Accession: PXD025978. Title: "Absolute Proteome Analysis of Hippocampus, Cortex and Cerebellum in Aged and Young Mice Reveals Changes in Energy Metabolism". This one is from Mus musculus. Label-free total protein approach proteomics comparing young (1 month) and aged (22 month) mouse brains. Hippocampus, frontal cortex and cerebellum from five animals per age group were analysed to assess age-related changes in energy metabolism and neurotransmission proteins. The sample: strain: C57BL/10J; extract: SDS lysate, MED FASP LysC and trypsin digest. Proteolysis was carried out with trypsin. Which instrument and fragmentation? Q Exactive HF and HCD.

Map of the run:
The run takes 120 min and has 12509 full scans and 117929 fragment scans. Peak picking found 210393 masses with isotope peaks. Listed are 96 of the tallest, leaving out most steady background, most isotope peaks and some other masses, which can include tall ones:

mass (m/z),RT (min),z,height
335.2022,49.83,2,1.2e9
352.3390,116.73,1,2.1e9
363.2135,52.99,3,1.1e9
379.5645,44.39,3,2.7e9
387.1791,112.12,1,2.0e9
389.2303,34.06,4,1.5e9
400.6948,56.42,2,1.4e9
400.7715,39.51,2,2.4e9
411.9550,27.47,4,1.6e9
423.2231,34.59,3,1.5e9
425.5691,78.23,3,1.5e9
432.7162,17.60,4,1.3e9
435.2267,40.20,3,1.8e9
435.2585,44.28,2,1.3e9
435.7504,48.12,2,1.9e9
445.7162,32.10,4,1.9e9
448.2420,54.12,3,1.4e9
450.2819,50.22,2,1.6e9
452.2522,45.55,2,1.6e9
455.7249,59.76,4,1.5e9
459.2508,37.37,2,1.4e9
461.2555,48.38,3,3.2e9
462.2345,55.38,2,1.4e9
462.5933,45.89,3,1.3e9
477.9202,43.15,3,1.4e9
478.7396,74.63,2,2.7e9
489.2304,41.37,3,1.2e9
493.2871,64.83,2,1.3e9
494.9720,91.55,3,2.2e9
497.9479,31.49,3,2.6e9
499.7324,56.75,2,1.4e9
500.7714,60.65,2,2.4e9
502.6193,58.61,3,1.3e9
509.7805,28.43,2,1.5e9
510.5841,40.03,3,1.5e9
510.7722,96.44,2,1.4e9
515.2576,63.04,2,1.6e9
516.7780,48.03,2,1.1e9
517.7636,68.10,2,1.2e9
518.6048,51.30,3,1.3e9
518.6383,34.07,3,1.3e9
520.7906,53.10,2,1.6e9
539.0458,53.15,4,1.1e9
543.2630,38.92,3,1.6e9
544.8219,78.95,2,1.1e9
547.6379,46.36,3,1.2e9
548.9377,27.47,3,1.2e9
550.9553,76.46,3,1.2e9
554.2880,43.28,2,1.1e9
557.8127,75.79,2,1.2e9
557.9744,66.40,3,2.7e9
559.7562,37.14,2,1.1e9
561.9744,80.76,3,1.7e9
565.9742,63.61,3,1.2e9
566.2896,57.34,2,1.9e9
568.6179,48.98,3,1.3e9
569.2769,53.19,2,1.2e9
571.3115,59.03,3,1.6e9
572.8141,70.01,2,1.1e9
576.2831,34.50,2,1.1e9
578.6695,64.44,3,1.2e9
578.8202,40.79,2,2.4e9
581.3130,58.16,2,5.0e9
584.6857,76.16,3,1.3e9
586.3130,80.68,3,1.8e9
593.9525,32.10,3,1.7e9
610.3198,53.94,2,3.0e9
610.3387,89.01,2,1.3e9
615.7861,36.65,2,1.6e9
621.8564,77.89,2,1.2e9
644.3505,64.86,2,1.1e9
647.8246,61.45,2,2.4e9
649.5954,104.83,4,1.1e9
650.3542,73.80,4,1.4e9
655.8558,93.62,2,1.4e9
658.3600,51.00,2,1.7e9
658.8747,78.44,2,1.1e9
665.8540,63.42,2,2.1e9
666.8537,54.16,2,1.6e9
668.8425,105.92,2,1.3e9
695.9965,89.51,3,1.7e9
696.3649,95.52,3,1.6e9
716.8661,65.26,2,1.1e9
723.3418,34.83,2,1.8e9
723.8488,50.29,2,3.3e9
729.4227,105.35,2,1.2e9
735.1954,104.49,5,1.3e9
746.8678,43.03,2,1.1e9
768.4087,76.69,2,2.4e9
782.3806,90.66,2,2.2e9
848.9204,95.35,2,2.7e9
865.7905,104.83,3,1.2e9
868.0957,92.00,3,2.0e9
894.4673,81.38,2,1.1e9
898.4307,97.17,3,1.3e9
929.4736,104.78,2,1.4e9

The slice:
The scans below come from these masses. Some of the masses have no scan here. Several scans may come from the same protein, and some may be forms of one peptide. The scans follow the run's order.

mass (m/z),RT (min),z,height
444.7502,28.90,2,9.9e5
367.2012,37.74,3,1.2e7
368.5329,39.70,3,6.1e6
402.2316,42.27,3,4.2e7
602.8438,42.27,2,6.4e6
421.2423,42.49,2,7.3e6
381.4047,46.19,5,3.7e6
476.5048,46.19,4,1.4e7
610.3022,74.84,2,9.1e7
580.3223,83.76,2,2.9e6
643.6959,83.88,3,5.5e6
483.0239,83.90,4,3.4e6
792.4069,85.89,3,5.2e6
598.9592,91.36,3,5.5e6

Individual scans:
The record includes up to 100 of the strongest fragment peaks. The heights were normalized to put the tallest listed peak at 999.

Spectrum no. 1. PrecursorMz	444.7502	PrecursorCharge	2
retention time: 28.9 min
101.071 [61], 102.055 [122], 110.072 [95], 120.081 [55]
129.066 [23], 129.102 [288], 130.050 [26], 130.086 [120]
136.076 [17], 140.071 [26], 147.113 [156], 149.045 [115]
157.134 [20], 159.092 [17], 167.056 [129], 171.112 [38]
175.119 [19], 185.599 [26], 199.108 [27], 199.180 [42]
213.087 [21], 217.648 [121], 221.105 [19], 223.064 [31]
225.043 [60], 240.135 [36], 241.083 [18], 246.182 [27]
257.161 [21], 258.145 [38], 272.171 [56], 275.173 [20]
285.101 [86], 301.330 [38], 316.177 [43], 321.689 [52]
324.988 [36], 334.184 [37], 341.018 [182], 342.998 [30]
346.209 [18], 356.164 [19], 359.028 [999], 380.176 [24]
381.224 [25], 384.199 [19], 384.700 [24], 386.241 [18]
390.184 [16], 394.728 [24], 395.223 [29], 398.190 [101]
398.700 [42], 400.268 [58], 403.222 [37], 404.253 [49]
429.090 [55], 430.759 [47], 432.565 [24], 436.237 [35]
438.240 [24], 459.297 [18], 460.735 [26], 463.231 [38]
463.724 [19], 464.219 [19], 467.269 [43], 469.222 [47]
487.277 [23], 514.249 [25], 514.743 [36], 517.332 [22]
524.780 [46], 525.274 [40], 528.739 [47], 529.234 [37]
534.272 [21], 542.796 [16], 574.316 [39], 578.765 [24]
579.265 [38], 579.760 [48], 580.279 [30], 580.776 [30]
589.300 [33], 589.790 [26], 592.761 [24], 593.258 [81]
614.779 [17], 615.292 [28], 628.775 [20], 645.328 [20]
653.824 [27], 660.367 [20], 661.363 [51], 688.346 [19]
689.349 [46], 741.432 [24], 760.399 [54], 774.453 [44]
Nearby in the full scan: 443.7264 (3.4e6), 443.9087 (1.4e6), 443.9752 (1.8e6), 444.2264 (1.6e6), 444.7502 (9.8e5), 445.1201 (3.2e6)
Peak assignments: y1 +K (147.113) | y2 +Q (275.173) | y3 +A (346.209) | y4 +L (459.297) | y5 +D (574.316) | y6 +W (760.399) | y1-H2O (129.102) | y1-NH3 (130.086) | y2-H2O (257.161) | y2-NH3 (258.145) | b4-H2O (525.274) | precursor-NH3 2+ (436.237) | Q immonium (101.071) | W immonium (159.092)
Likeliest peptide: KWDLAQK [fairly high, 90%]

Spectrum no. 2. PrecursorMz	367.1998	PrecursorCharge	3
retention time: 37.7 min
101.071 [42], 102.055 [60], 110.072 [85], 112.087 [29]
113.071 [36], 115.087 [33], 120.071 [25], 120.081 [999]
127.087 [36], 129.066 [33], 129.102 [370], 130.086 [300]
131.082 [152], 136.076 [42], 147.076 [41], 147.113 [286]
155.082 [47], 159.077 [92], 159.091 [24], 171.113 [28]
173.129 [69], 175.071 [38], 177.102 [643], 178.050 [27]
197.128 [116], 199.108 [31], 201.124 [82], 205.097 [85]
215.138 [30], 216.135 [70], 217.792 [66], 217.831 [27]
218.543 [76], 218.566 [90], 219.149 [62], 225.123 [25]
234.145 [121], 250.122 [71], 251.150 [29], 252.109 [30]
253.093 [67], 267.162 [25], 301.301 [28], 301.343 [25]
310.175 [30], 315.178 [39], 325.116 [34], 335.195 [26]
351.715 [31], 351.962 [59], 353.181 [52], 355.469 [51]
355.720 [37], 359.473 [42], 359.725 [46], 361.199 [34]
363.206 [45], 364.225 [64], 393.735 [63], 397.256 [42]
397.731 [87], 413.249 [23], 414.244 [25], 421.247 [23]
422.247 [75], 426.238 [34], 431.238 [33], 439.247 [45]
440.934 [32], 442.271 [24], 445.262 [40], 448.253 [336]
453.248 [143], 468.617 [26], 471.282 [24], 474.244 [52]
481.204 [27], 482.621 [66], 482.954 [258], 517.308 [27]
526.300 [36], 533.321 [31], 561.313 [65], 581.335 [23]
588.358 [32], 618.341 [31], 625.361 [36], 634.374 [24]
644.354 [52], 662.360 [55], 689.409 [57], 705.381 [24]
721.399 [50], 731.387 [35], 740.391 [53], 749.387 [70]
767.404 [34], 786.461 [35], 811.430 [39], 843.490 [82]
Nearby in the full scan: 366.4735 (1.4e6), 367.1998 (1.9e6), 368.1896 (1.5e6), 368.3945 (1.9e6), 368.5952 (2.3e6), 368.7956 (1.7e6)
Peak assignments: y1 +K (147.113) | y2 +S (234.145) | y3 +T (335.195) | y5 +VF (581.335) | y7 2+ +GR (397.731) | y8 2+ +T (448.253) | b2 +GF (205.097) | b6 (618.341) | y1-H2O (129.102) | y1-NH3 (130.086) | y2-H2O (216.135) | y8-H2O 2+ (439.247) | a2 (177.102) | precursor-H2O 3+ (361.199) | internal TG-CO (131.082) | internal TG (159.077) | internal TGR (315.178) | R-NH3 immonium (112.087) | F immonium (120.081)
Likeliest peptide: GFTGRVFTSK [high, 99%]

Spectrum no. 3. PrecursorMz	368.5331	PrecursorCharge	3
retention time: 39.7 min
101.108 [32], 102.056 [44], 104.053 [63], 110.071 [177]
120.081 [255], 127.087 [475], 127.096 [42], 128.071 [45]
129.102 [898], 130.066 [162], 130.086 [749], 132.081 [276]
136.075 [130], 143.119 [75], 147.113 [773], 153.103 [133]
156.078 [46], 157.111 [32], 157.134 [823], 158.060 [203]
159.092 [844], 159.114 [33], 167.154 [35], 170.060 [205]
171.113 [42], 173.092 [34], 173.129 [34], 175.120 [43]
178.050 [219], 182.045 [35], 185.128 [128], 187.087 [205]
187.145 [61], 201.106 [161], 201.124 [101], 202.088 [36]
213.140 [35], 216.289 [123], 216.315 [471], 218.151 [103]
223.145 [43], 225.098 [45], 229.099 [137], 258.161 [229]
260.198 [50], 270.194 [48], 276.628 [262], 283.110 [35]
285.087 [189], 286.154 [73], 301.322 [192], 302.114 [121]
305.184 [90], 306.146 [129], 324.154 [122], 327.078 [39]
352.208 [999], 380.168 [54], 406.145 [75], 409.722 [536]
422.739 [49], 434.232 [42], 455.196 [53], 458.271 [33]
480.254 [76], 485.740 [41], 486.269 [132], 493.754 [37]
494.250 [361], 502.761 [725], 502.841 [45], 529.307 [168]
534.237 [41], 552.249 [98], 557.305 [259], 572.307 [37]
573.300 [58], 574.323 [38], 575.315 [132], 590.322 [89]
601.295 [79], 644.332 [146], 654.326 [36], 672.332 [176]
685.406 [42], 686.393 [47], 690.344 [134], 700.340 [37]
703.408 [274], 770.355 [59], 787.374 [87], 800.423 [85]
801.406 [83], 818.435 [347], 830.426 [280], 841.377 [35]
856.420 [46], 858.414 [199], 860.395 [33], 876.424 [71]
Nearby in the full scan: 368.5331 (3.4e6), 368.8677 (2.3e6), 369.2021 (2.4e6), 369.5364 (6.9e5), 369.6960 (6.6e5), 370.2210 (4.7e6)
Peak assignments: y1 +K (147.113) | y2 +A (218.151) | y3 +S (305.184) | y5 +RE (590.322) | y6 +I (703.408) | y6 2+ (352.208) | y7 +D (818.435) | y7 2+ (409.722) | y8 2+ +W (502.761) | b2 +VW (286.154) | y1-H2O (129.102) | y1-NH3 (130.086) | y2-NH3 (201.124) | y5-H2O (572.307) | y5-NH3 (573.300) | y6-H2O (685.406) | y6-NH3 (686.393) | y7-H2O (800.423) | y7-NH3 (801.406) | y8-H2O 2+ (493.754) | y8-NH3 2+ (494.250) | a2 (258.161) | internal IR (270.194) | internal WD (302.114) | internal IRES (486.269) | K immonium (101.108) | E immonium (102.056) | W immonium (159.092)
Likeliest peptide: VWDIRESAK [high, 99%]

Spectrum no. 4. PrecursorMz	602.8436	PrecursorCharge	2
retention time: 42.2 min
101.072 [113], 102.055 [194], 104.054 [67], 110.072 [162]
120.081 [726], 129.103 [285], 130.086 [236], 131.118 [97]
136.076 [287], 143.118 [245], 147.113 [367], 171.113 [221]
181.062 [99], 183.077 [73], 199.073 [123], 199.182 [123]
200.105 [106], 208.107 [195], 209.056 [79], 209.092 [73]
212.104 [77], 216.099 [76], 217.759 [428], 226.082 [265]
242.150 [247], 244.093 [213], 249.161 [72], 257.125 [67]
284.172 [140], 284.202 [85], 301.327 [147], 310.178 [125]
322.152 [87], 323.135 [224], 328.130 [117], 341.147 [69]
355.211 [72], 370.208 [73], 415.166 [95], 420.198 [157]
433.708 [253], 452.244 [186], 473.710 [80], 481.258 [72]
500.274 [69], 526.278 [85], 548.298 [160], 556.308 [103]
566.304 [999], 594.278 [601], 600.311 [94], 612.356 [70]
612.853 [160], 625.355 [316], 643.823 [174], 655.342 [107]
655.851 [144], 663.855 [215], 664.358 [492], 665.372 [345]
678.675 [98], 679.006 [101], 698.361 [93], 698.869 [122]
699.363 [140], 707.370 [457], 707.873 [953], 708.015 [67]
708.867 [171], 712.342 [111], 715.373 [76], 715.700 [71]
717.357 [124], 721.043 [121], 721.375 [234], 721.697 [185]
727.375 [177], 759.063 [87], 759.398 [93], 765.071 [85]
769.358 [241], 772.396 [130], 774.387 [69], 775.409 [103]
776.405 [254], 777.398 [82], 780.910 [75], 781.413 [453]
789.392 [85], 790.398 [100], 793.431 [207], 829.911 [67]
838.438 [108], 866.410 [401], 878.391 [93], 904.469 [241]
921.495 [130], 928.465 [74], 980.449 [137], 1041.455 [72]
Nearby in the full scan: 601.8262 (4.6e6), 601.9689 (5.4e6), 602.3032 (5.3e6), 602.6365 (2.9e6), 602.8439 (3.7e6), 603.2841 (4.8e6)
Peak assignments: y1 +K (147.113) | y2 +H (284.172) | y3 +A (355.211) | y5 +PN (566.304) | y6 +V (665.372) | y7 +Q (793.431) | y8 +Q (921.495) | b2 +GL (171.113) | y1-H2O (129.103) | y1-NH3 (130.086) | y7-NH3 (776.405) | y8-NH3 (904.469) | a2 (143.118) | internal LQQ (370.208) | internal PNAH (420.198) | Q immonium (101.072) | H immonium (110.072)
Likeliest peptide: GLLQQVPNAHK [high, 99%]

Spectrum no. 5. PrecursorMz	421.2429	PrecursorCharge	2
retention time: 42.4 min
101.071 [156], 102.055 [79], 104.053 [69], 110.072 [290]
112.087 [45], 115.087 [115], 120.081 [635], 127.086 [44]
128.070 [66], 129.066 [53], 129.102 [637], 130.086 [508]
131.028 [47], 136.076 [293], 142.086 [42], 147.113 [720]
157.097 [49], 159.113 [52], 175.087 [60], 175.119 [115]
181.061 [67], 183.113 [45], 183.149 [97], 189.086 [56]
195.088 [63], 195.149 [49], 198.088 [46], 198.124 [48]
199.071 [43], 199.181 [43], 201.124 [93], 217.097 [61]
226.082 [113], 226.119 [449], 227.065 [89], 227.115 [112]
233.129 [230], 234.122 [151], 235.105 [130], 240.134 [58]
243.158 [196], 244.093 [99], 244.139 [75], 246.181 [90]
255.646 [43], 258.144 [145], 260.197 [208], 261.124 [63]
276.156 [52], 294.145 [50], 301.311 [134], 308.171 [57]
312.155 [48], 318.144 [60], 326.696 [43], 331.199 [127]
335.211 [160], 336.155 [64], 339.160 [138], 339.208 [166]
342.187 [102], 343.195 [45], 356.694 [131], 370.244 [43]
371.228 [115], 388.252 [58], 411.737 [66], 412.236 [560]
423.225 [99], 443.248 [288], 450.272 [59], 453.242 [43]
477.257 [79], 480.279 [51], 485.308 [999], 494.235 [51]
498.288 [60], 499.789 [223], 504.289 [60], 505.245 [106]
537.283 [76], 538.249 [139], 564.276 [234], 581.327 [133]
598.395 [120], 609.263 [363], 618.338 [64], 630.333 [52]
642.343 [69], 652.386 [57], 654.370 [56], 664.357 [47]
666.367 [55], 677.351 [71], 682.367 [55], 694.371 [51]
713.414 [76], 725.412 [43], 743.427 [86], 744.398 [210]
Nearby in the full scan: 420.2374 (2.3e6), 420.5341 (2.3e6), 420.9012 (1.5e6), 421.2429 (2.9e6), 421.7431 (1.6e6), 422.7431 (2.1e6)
Peak assignments: y1 +K (147.113) | y2 +I (260.197) | y3 +Q (388.252) | y4 +P (485.308) | y4 2+ (243.158) | y5 +L (598.395) | y6 +D (713.414) | b2 +QD (244.093) | y1-H2O (129.102) | y1-NH3 (130.086) | y3-H2O (370.244) | y3-NH3 (371.228) | b2-H2O (226.082) | b2-NH3 (227.065) | b5-H2O (564.276) | a1 (101.071) | precursor-H2O 2+ (412.236)
Likeliest peptide: QDLPQIK [high, 99%]
Looks chimeric with: SRYSDLDFEK [z=3] - b2 (244.139) | y2 (276.156) | y3 (423.225) | b4 (494.235) | y4 (538.249) | b5 (609.263)

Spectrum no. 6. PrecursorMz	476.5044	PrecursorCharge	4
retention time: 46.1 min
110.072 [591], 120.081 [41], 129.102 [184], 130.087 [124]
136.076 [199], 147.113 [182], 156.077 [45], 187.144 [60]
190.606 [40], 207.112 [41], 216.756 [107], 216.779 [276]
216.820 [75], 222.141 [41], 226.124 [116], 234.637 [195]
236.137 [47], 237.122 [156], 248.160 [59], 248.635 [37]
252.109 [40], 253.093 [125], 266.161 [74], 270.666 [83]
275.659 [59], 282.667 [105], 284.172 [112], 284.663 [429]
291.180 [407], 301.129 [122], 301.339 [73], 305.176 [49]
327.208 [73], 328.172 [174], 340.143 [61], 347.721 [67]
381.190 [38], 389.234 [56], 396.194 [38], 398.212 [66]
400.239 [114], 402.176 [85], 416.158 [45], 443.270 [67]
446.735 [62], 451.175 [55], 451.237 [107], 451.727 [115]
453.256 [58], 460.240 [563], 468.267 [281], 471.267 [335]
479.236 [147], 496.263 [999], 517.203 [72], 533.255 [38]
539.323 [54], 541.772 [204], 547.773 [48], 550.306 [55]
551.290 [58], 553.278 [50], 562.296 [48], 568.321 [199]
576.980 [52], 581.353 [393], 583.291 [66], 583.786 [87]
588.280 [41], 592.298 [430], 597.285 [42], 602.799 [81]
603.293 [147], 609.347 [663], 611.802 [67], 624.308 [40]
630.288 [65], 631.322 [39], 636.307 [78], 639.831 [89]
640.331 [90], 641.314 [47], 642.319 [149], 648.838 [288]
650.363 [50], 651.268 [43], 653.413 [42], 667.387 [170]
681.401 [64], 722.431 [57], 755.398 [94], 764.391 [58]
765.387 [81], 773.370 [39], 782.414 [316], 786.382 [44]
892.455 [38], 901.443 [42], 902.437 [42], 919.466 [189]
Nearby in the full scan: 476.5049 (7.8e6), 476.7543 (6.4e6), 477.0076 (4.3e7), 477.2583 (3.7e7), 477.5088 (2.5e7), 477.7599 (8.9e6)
Peak assignments: y1 +K (147.113) | y2 +T (248.160) | y6 (642.319) | y7 +I (755.398) | y8 +H (892.455) | y8 2+ (446.735) | y10 2+ +CV (547.773) | y11 2+ +Q (611.802) | b5 (471.267) | b5 2+ (236.137) | b6 +P (568.321) | b6 2+ (284.663) | b7 +L (681.401) | y1-NH3 (130.087) | y6-H2O (624.308) | y11-H2O 2+ (602.799) | y11-NH3 2+ (603.293) | b5-H2O (453.256) | b6-H2O (550.306) | b6-NH3 (551.290) | b6-H2O 2+ (275.659) | a2 (129.102) | a5 (443.270) | internal CVH (340.143) | H immonium (110.072)
Likeliest peptide: GVRASPLQCVHIAEGHTK [high, 99%]

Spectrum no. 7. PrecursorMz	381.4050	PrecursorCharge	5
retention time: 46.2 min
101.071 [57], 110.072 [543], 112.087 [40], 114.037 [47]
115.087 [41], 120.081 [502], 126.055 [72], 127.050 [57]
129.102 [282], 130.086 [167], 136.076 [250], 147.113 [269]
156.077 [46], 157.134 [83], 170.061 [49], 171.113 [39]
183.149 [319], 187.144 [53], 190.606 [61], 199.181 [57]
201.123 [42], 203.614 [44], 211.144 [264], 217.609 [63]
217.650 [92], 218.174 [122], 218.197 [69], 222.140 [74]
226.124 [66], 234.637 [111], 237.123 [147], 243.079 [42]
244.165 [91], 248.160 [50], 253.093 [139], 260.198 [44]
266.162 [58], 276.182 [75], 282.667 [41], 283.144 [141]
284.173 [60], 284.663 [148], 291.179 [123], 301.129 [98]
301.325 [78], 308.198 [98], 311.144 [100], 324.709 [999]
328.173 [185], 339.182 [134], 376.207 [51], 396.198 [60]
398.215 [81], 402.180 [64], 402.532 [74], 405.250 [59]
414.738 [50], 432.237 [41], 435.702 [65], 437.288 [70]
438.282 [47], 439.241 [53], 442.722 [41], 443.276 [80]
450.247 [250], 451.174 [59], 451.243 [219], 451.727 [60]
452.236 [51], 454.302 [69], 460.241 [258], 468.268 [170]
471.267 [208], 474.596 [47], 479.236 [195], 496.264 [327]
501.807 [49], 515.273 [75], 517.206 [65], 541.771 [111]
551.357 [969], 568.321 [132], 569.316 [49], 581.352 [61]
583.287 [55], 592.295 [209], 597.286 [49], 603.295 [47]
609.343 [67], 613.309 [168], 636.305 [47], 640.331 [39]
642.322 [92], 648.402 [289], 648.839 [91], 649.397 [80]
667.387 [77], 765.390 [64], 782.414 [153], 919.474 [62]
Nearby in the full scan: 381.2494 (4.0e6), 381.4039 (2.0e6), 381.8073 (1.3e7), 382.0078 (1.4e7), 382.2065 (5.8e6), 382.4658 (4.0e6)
The same neutral mass as scan 6, in a different charge state and at about the same time. The peaks in common include scan 6's b5, b6, b6 2+, y1, y2 and y6.
Peak assignments: y1 +K (147.113) | y2 +T (248.160) | y6 (642.322) | y9 2+ +VHI (496.264) | b5 (471.267) | b6 +P (568.321) | b6 2+ (284.663) | y1-NH3 (130.086) | y11-NH3 2+ (603.295) | a2 (129.102) | a5 (443.276) | Q immonium (101.071) | H immonium (110.072) | R-NH3 immonium (112.087)
Likeliest peptide: GVRASPLQCVHIAEGHTK [fairly high, 90%]
Looks chimeric with: GNRPAILTYHDVGLNHK [z=5] - y2 (284.173) | b3 (328.173) | y3 (398.215) | b6 (609.343) | y6 (667.387) | y7 (782.414) | y8 (919.474)

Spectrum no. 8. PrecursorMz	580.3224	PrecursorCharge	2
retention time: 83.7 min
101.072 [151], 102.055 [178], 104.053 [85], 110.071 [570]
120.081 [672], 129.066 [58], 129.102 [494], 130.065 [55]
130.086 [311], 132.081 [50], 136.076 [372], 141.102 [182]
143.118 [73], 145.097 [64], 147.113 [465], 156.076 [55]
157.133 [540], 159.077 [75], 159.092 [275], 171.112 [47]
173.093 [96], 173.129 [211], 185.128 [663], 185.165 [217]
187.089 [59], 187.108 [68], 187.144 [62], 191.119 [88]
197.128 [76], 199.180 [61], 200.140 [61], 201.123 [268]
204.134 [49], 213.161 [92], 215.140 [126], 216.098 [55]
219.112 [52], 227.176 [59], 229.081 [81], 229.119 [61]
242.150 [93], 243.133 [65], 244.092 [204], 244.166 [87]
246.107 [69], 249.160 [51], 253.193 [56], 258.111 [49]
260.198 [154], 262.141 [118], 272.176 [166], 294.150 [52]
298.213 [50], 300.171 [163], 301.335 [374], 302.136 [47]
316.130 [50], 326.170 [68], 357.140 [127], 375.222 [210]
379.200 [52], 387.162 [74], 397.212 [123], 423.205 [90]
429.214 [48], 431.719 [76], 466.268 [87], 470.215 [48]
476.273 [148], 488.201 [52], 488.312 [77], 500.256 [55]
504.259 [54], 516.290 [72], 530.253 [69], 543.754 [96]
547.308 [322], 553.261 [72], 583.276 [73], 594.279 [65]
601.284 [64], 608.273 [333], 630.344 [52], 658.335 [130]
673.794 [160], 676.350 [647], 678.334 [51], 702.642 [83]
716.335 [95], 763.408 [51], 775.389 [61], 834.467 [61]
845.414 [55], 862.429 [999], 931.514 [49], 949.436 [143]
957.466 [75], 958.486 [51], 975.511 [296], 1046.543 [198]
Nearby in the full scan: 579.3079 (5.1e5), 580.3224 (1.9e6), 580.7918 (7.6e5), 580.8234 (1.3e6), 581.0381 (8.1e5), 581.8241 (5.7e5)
Peak assignments: y1 +K (147.113) | y2 +D (262.141) | y3 +L (375.222) | y4 +T (476.273) | y5 +A (547.308) | y6 +E (676.350) | y7 +W (862.429) | y7 2+ (431.719) | y8 +I (975.511) | y9 +A (1046.543) | b2 +LA (185.128) | b3 +I (298.213) | y1-H2O (129.102) | y1-NH3 (130.086) | y6-H2O (658.335) | y7-NH3 2+ (423.205) | y8-NH3 (958.486) | a2 (157.133) | internal EAT (302.136) | internal IWE (429.214) | E immonium (102.055) | W immonium (159.092)
Likeliest peptide: LAIWEATLDK [high, 99%]

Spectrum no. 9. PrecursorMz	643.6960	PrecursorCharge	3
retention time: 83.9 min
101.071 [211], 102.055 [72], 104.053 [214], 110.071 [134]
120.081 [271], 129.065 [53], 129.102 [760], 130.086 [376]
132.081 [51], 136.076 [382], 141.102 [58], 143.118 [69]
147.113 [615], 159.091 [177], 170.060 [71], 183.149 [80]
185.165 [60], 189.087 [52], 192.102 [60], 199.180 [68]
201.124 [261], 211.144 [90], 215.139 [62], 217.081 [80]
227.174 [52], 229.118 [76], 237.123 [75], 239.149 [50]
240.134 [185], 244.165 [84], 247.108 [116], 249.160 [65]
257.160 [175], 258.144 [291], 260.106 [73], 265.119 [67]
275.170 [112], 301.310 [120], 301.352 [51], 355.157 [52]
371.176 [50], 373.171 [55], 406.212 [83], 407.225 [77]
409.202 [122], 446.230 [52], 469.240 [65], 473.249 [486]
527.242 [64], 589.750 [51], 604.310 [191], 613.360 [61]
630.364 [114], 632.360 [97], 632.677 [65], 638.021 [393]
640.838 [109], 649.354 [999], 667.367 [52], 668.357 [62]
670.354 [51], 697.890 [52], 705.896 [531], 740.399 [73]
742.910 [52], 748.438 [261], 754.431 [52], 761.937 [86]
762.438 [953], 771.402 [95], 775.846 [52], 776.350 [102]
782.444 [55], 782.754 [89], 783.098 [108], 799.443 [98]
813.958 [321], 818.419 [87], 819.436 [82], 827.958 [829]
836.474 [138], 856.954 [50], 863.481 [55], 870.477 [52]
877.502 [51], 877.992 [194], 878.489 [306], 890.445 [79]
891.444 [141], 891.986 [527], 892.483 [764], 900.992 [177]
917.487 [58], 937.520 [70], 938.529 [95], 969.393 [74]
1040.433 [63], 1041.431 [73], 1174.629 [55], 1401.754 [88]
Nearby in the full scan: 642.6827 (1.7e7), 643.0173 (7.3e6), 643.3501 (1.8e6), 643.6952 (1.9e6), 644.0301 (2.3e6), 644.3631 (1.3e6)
Peak assignments: y1 +K (147.113) | y2 +Q (275.170) | y3 +M (406.212) | y10 2+ (630.364) | b5 (670.354) | b10 2+ (649.354) | b11 2+ +I (705.896) | b12 2+ +I (762.438) | b13 2+ +M (827.958) | b14 2+ +Q (891.986) | y1-H2O (129.102) | y1-NH3 (130.086) | y2-H2O (257.160) | y2-NH3 (258.144) | y12-NH3 2+ (742.910) | y14-NH3 2+ (863.481) | b10-NH3 2+ (640.838) | precursor-NH3 3+ (638.021) | internal TD-CO (189.087) | internal LL-CO (199.180) | internal VT (201.124) | internal TD (217.081) | internal LL (227.174) | internal DI (229.118) | internal MQ (260.106) | Q immonium (101.071) | E immonium (102.055) | M immonium (104.053) | W immonium (159.091) | b14 2+ iso1 (892.483)
Likeliest peptide: WQLLERRVTDIIMQK [fairly high, 90%]

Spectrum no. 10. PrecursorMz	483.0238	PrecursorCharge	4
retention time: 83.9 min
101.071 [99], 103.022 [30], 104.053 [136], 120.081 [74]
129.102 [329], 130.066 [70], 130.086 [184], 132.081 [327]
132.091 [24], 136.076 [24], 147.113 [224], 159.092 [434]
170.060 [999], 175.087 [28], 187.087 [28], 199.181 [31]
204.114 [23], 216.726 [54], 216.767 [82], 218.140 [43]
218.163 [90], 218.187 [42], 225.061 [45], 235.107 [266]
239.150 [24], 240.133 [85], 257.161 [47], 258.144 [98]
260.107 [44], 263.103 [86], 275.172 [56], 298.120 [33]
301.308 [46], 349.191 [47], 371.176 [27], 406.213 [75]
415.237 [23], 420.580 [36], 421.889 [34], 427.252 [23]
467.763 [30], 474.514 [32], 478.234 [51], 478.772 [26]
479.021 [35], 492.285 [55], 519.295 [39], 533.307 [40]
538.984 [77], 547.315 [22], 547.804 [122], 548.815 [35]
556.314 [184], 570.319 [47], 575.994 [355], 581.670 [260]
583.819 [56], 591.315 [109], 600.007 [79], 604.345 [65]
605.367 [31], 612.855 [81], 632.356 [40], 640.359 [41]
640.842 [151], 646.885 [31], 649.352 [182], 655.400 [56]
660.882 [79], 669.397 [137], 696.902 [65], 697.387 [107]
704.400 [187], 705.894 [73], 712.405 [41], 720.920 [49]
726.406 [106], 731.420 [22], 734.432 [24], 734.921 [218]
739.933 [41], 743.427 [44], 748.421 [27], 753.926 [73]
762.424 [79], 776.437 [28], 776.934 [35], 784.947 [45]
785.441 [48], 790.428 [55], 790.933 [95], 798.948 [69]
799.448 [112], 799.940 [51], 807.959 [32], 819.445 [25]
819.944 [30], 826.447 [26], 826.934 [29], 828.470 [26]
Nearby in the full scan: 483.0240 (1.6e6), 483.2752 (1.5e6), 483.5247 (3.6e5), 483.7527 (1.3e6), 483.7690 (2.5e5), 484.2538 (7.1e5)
The same neutral mass as scan 9, at another charge and at about the same time. The peaks in common include scan 9's b10 2+, b11 2+, y1, y2 and y3.
Peak assignments: y1 +K (147.113) | y2 +Q (275.172) | y3 +M (406.213) | y4 +I (519.295) | y10 3+ (420.580) | y13 3+ +LLE (538.984) | y14 3+ +Q (581.670) | b6 (826.447) | b10 2+ (649.352) | b11 2+ +I (705.894) | y1-H2O (129.102) | y1-NH3 (130.086) | y2-H2O (257.161) | y2-NH3 (258.144) | y13-NH3 2+ (799.448) | b2-NH3 (298.120) | b10-NH3 2+ (640.842) | b11-NH3 2+ (697.387) | b12-NH3 2+ (753.926) | b13-NH3 2+ (819.445) | precursor-NH3 4+ (478.772) | Q immonium (101.071) | M immonium (104.053) | W immonium (159.092) | precursor-NH3 4+ iso1 (479.021) | b13-NH3 2+ iso1 (819.944)
Likeliest peptide: WQLLERRVTDIIMQK [high, 99%]
Looks chimeric with: DFLIEAMK [z=2] - b2 (263.103) | y3 (349.191) | y4 (478.234) | y5 (591.315) | y6 (704.400)

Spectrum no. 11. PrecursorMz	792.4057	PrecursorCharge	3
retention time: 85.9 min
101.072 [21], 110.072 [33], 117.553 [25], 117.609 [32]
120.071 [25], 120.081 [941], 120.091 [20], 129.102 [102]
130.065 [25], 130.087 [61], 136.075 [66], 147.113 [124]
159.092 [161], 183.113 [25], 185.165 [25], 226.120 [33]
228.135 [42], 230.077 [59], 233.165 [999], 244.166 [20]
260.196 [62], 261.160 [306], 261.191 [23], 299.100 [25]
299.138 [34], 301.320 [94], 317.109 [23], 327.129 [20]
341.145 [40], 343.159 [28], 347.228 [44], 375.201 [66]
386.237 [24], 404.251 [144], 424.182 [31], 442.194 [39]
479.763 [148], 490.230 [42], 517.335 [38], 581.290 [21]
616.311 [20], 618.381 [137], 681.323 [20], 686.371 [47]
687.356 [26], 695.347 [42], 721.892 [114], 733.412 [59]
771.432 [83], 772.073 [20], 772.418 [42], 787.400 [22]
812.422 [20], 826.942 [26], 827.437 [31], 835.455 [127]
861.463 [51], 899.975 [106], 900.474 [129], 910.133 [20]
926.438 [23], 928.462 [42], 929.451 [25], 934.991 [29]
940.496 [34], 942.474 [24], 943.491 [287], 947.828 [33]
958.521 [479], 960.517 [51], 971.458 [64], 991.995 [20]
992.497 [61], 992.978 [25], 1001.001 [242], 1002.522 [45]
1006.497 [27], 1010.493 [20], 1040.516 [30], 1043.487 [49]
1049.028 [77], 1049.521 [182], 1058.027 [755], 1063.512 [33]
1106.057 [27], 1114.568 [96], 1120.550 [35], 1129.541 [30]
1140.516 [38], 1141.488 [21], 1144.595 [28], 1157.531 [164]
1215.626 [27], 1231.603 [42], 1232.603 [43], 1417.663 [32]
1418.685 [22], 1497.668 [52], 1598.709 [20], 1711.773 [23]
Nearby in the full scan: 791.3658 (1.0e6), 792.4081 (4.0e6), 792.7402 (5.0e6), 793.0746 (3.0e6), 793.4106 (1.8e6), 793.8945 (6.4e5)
Peak assignments: y1 +K (147.113) | y2 +L (260.196) | y3 +S (347.228) | y4 +G (404.251) | y5 +I (517.335) | y6 +T (618.381) | y7 +D (733.412) | y8 +Q (861.463) | y9 +P (958.521) | y9 2+ (479.763) | y10 +W (1144.595) | y11 +A (1215.626) | y12 2+ +R (686.371) | y13 2+ +A (721.892) | y14 2+ +V (771.432) | y15 2+ +Q (835.455) | y16 2+ +E (899.975) | y17 2+ +S (943.491) | y18 2+ +D (1001.001) | y19 2+ +N (1058.027) | y20 2+ +L (1114.568) | b2 +FL (261.160) | b3 +N (375.201) | b4 +D (490.230) | b11 (1231.603) | b11 2+ (616.311) | y1-H2O (129.102) | y1-NH3 (130.087) | y4-H2O (386.237) | y15-NH3 2+ (826.942) | y18-H2O 2+ (991.995) | y18-NH3 2+ (992.497) | y19-H2O 2+ (1049.028) | a2 (233.165) | internal PQ (226.120) | internal LN (228.135) | internal ND (230.077) | internal NDS-H2O (299.100) | internal NDS (317.109) | internal PQD (341.145) | internal LND (343.159) | internal PQDT (442.194) | Q immonium (101.072) | F immonium (120.081) | W immonium (159.092) | y15-NH3 2+ iso1 (827.437) | y16 2+ iso1 (900.474) | y19-H2O 2+ iso1 (1049.521) | b11 iso1 (1232.603)
Likeliest peptide: FLNDSEQVARAWPQDTIGSLK [high, 99%]

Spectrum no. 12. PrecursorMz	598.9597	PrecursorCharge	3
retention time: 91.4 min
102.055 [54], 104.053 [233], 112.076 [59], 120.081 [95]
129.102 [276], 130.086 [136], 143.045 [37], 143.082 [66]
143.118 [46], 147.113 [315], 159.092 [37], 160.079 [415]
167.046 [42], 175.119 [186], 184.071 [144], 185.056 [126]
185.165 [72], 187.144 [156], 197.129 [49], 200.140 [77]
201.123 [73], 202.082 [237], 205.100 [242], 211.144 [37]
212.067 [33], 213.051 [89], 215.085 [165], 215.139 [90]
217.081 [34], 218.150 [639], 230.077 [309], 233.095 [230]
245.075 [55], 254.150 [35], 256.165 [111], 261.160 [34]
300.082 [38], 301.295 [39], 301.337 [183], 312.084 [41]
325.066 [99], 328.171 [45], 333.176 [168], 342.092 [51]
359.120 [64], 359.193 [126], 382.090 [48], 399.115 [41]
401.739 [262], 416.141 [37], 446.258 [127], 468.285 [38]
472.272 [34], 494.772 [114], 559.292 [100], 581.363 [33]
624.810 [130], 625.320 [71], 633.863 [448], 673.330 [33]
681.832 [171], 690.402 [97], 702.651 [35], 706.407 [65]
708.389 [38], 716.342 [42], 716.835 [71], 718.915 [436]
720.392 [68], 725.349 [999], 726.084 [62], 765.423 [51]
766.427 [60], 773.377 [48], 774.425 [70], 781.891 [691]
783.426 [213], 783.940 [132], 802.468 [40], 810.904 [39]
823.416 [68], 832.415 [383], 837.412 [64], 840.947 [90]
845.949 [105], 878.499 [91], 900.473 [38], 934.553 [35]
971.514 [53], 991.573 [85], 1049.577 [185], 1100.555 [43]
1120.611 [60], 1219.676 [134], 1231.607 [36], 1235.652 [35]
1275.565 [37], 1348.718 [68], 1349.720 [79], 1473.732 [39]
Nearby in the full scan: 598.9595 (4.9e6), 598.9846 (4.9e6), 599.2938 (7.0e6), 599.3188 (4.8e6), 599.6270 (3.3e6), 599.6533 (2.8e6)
Peak assignments: y1 +R (175.119) | y6 (802.468) | y6 2+ (401.739) | y8 2+ +AD (494.772) | y9 2+ +E (559.292) | y10 2+ +M (624.810) | y11 2+ +N (681.832) | y12 2+ +S (725.349) | y13 2+ +I (781.891) | y14 2+ +T (832.415) | b2 +MT (233.095) | y7-NH3 (900.473) | y8-NH3 (971.514) | y9-NH3 (1100.555) | y12-H2O 2+ (716.342) | y12-NH3 2+ (716.835) | y13-NH3 2+ (773.377) | y14-H2O 2+ (823.416) | b2-H2O (215.085) | b3-H2O (328.171) | a2 (205.100) | E immonium (102.055) | M immonium (104.053)
Likeliest peptide: MTISNMEADMNRLLR [high, 99%]
Looks chimeric with: NDEGIAYRGLFIIDAK [z=3] - y1 (147.113) | y2 (218.150) | b2 (230.077) | y3 (333.176) | b3 (359.120) | b4 (416.141) | y4 (446.258)

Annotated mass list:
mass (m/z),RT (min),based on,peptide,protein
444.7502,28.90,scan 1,KWDLAQK,Kif21a
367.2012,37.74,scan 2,GFTGRVFTSK,Kif21a
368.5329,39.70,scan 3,VWDIRESAK,Kif21a
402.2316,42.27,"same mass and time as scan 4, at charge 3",GLLQQVPNAHK,Kif21a
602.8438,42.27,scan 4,GLLQQVPNAHK,Kif21a
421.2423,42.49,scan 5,QDLPQIK,Rmnd1
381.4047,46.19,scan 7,GVRASPLQCVHIAEGHTK,Kif21a
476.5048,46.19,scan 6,GVRASPLQCVHIAEGHTK,Kif21a
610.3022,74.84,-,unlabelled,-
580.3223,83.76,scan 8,LAIWEATLDK,Rmnd1
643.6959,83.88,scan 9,WQLLERRVTDIIMQK,Kif21a
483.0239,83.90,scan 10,WQLLERRVTDIIMQK,Kif21a
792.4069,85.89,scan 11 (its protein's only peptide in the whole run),FLNDSEQVARAWPQDTIGSLK,Tmub1 (rests on one peptide)
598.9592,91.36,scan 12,MTISNMEADMNRLLR,Kif21a

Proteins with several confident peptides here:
- Scans 1, 2, 3, 4, 6, 7, 9, 10 and 12: 7 peptides of Kinesin-like protein KIF21A (Kif21a, Q9QXL2). These scans cover residues 910-919, 925-954, 1329-1346, 1410-1418 and 1565-1582 of its 1672 residues.
- Scans 5 and 8: 2 peptides of Required for meiotic nuclear division protein 1 homolog (Rmnd1, Q8CI78). These scans cover residues 140-146 and 316-325 of its 450 residues.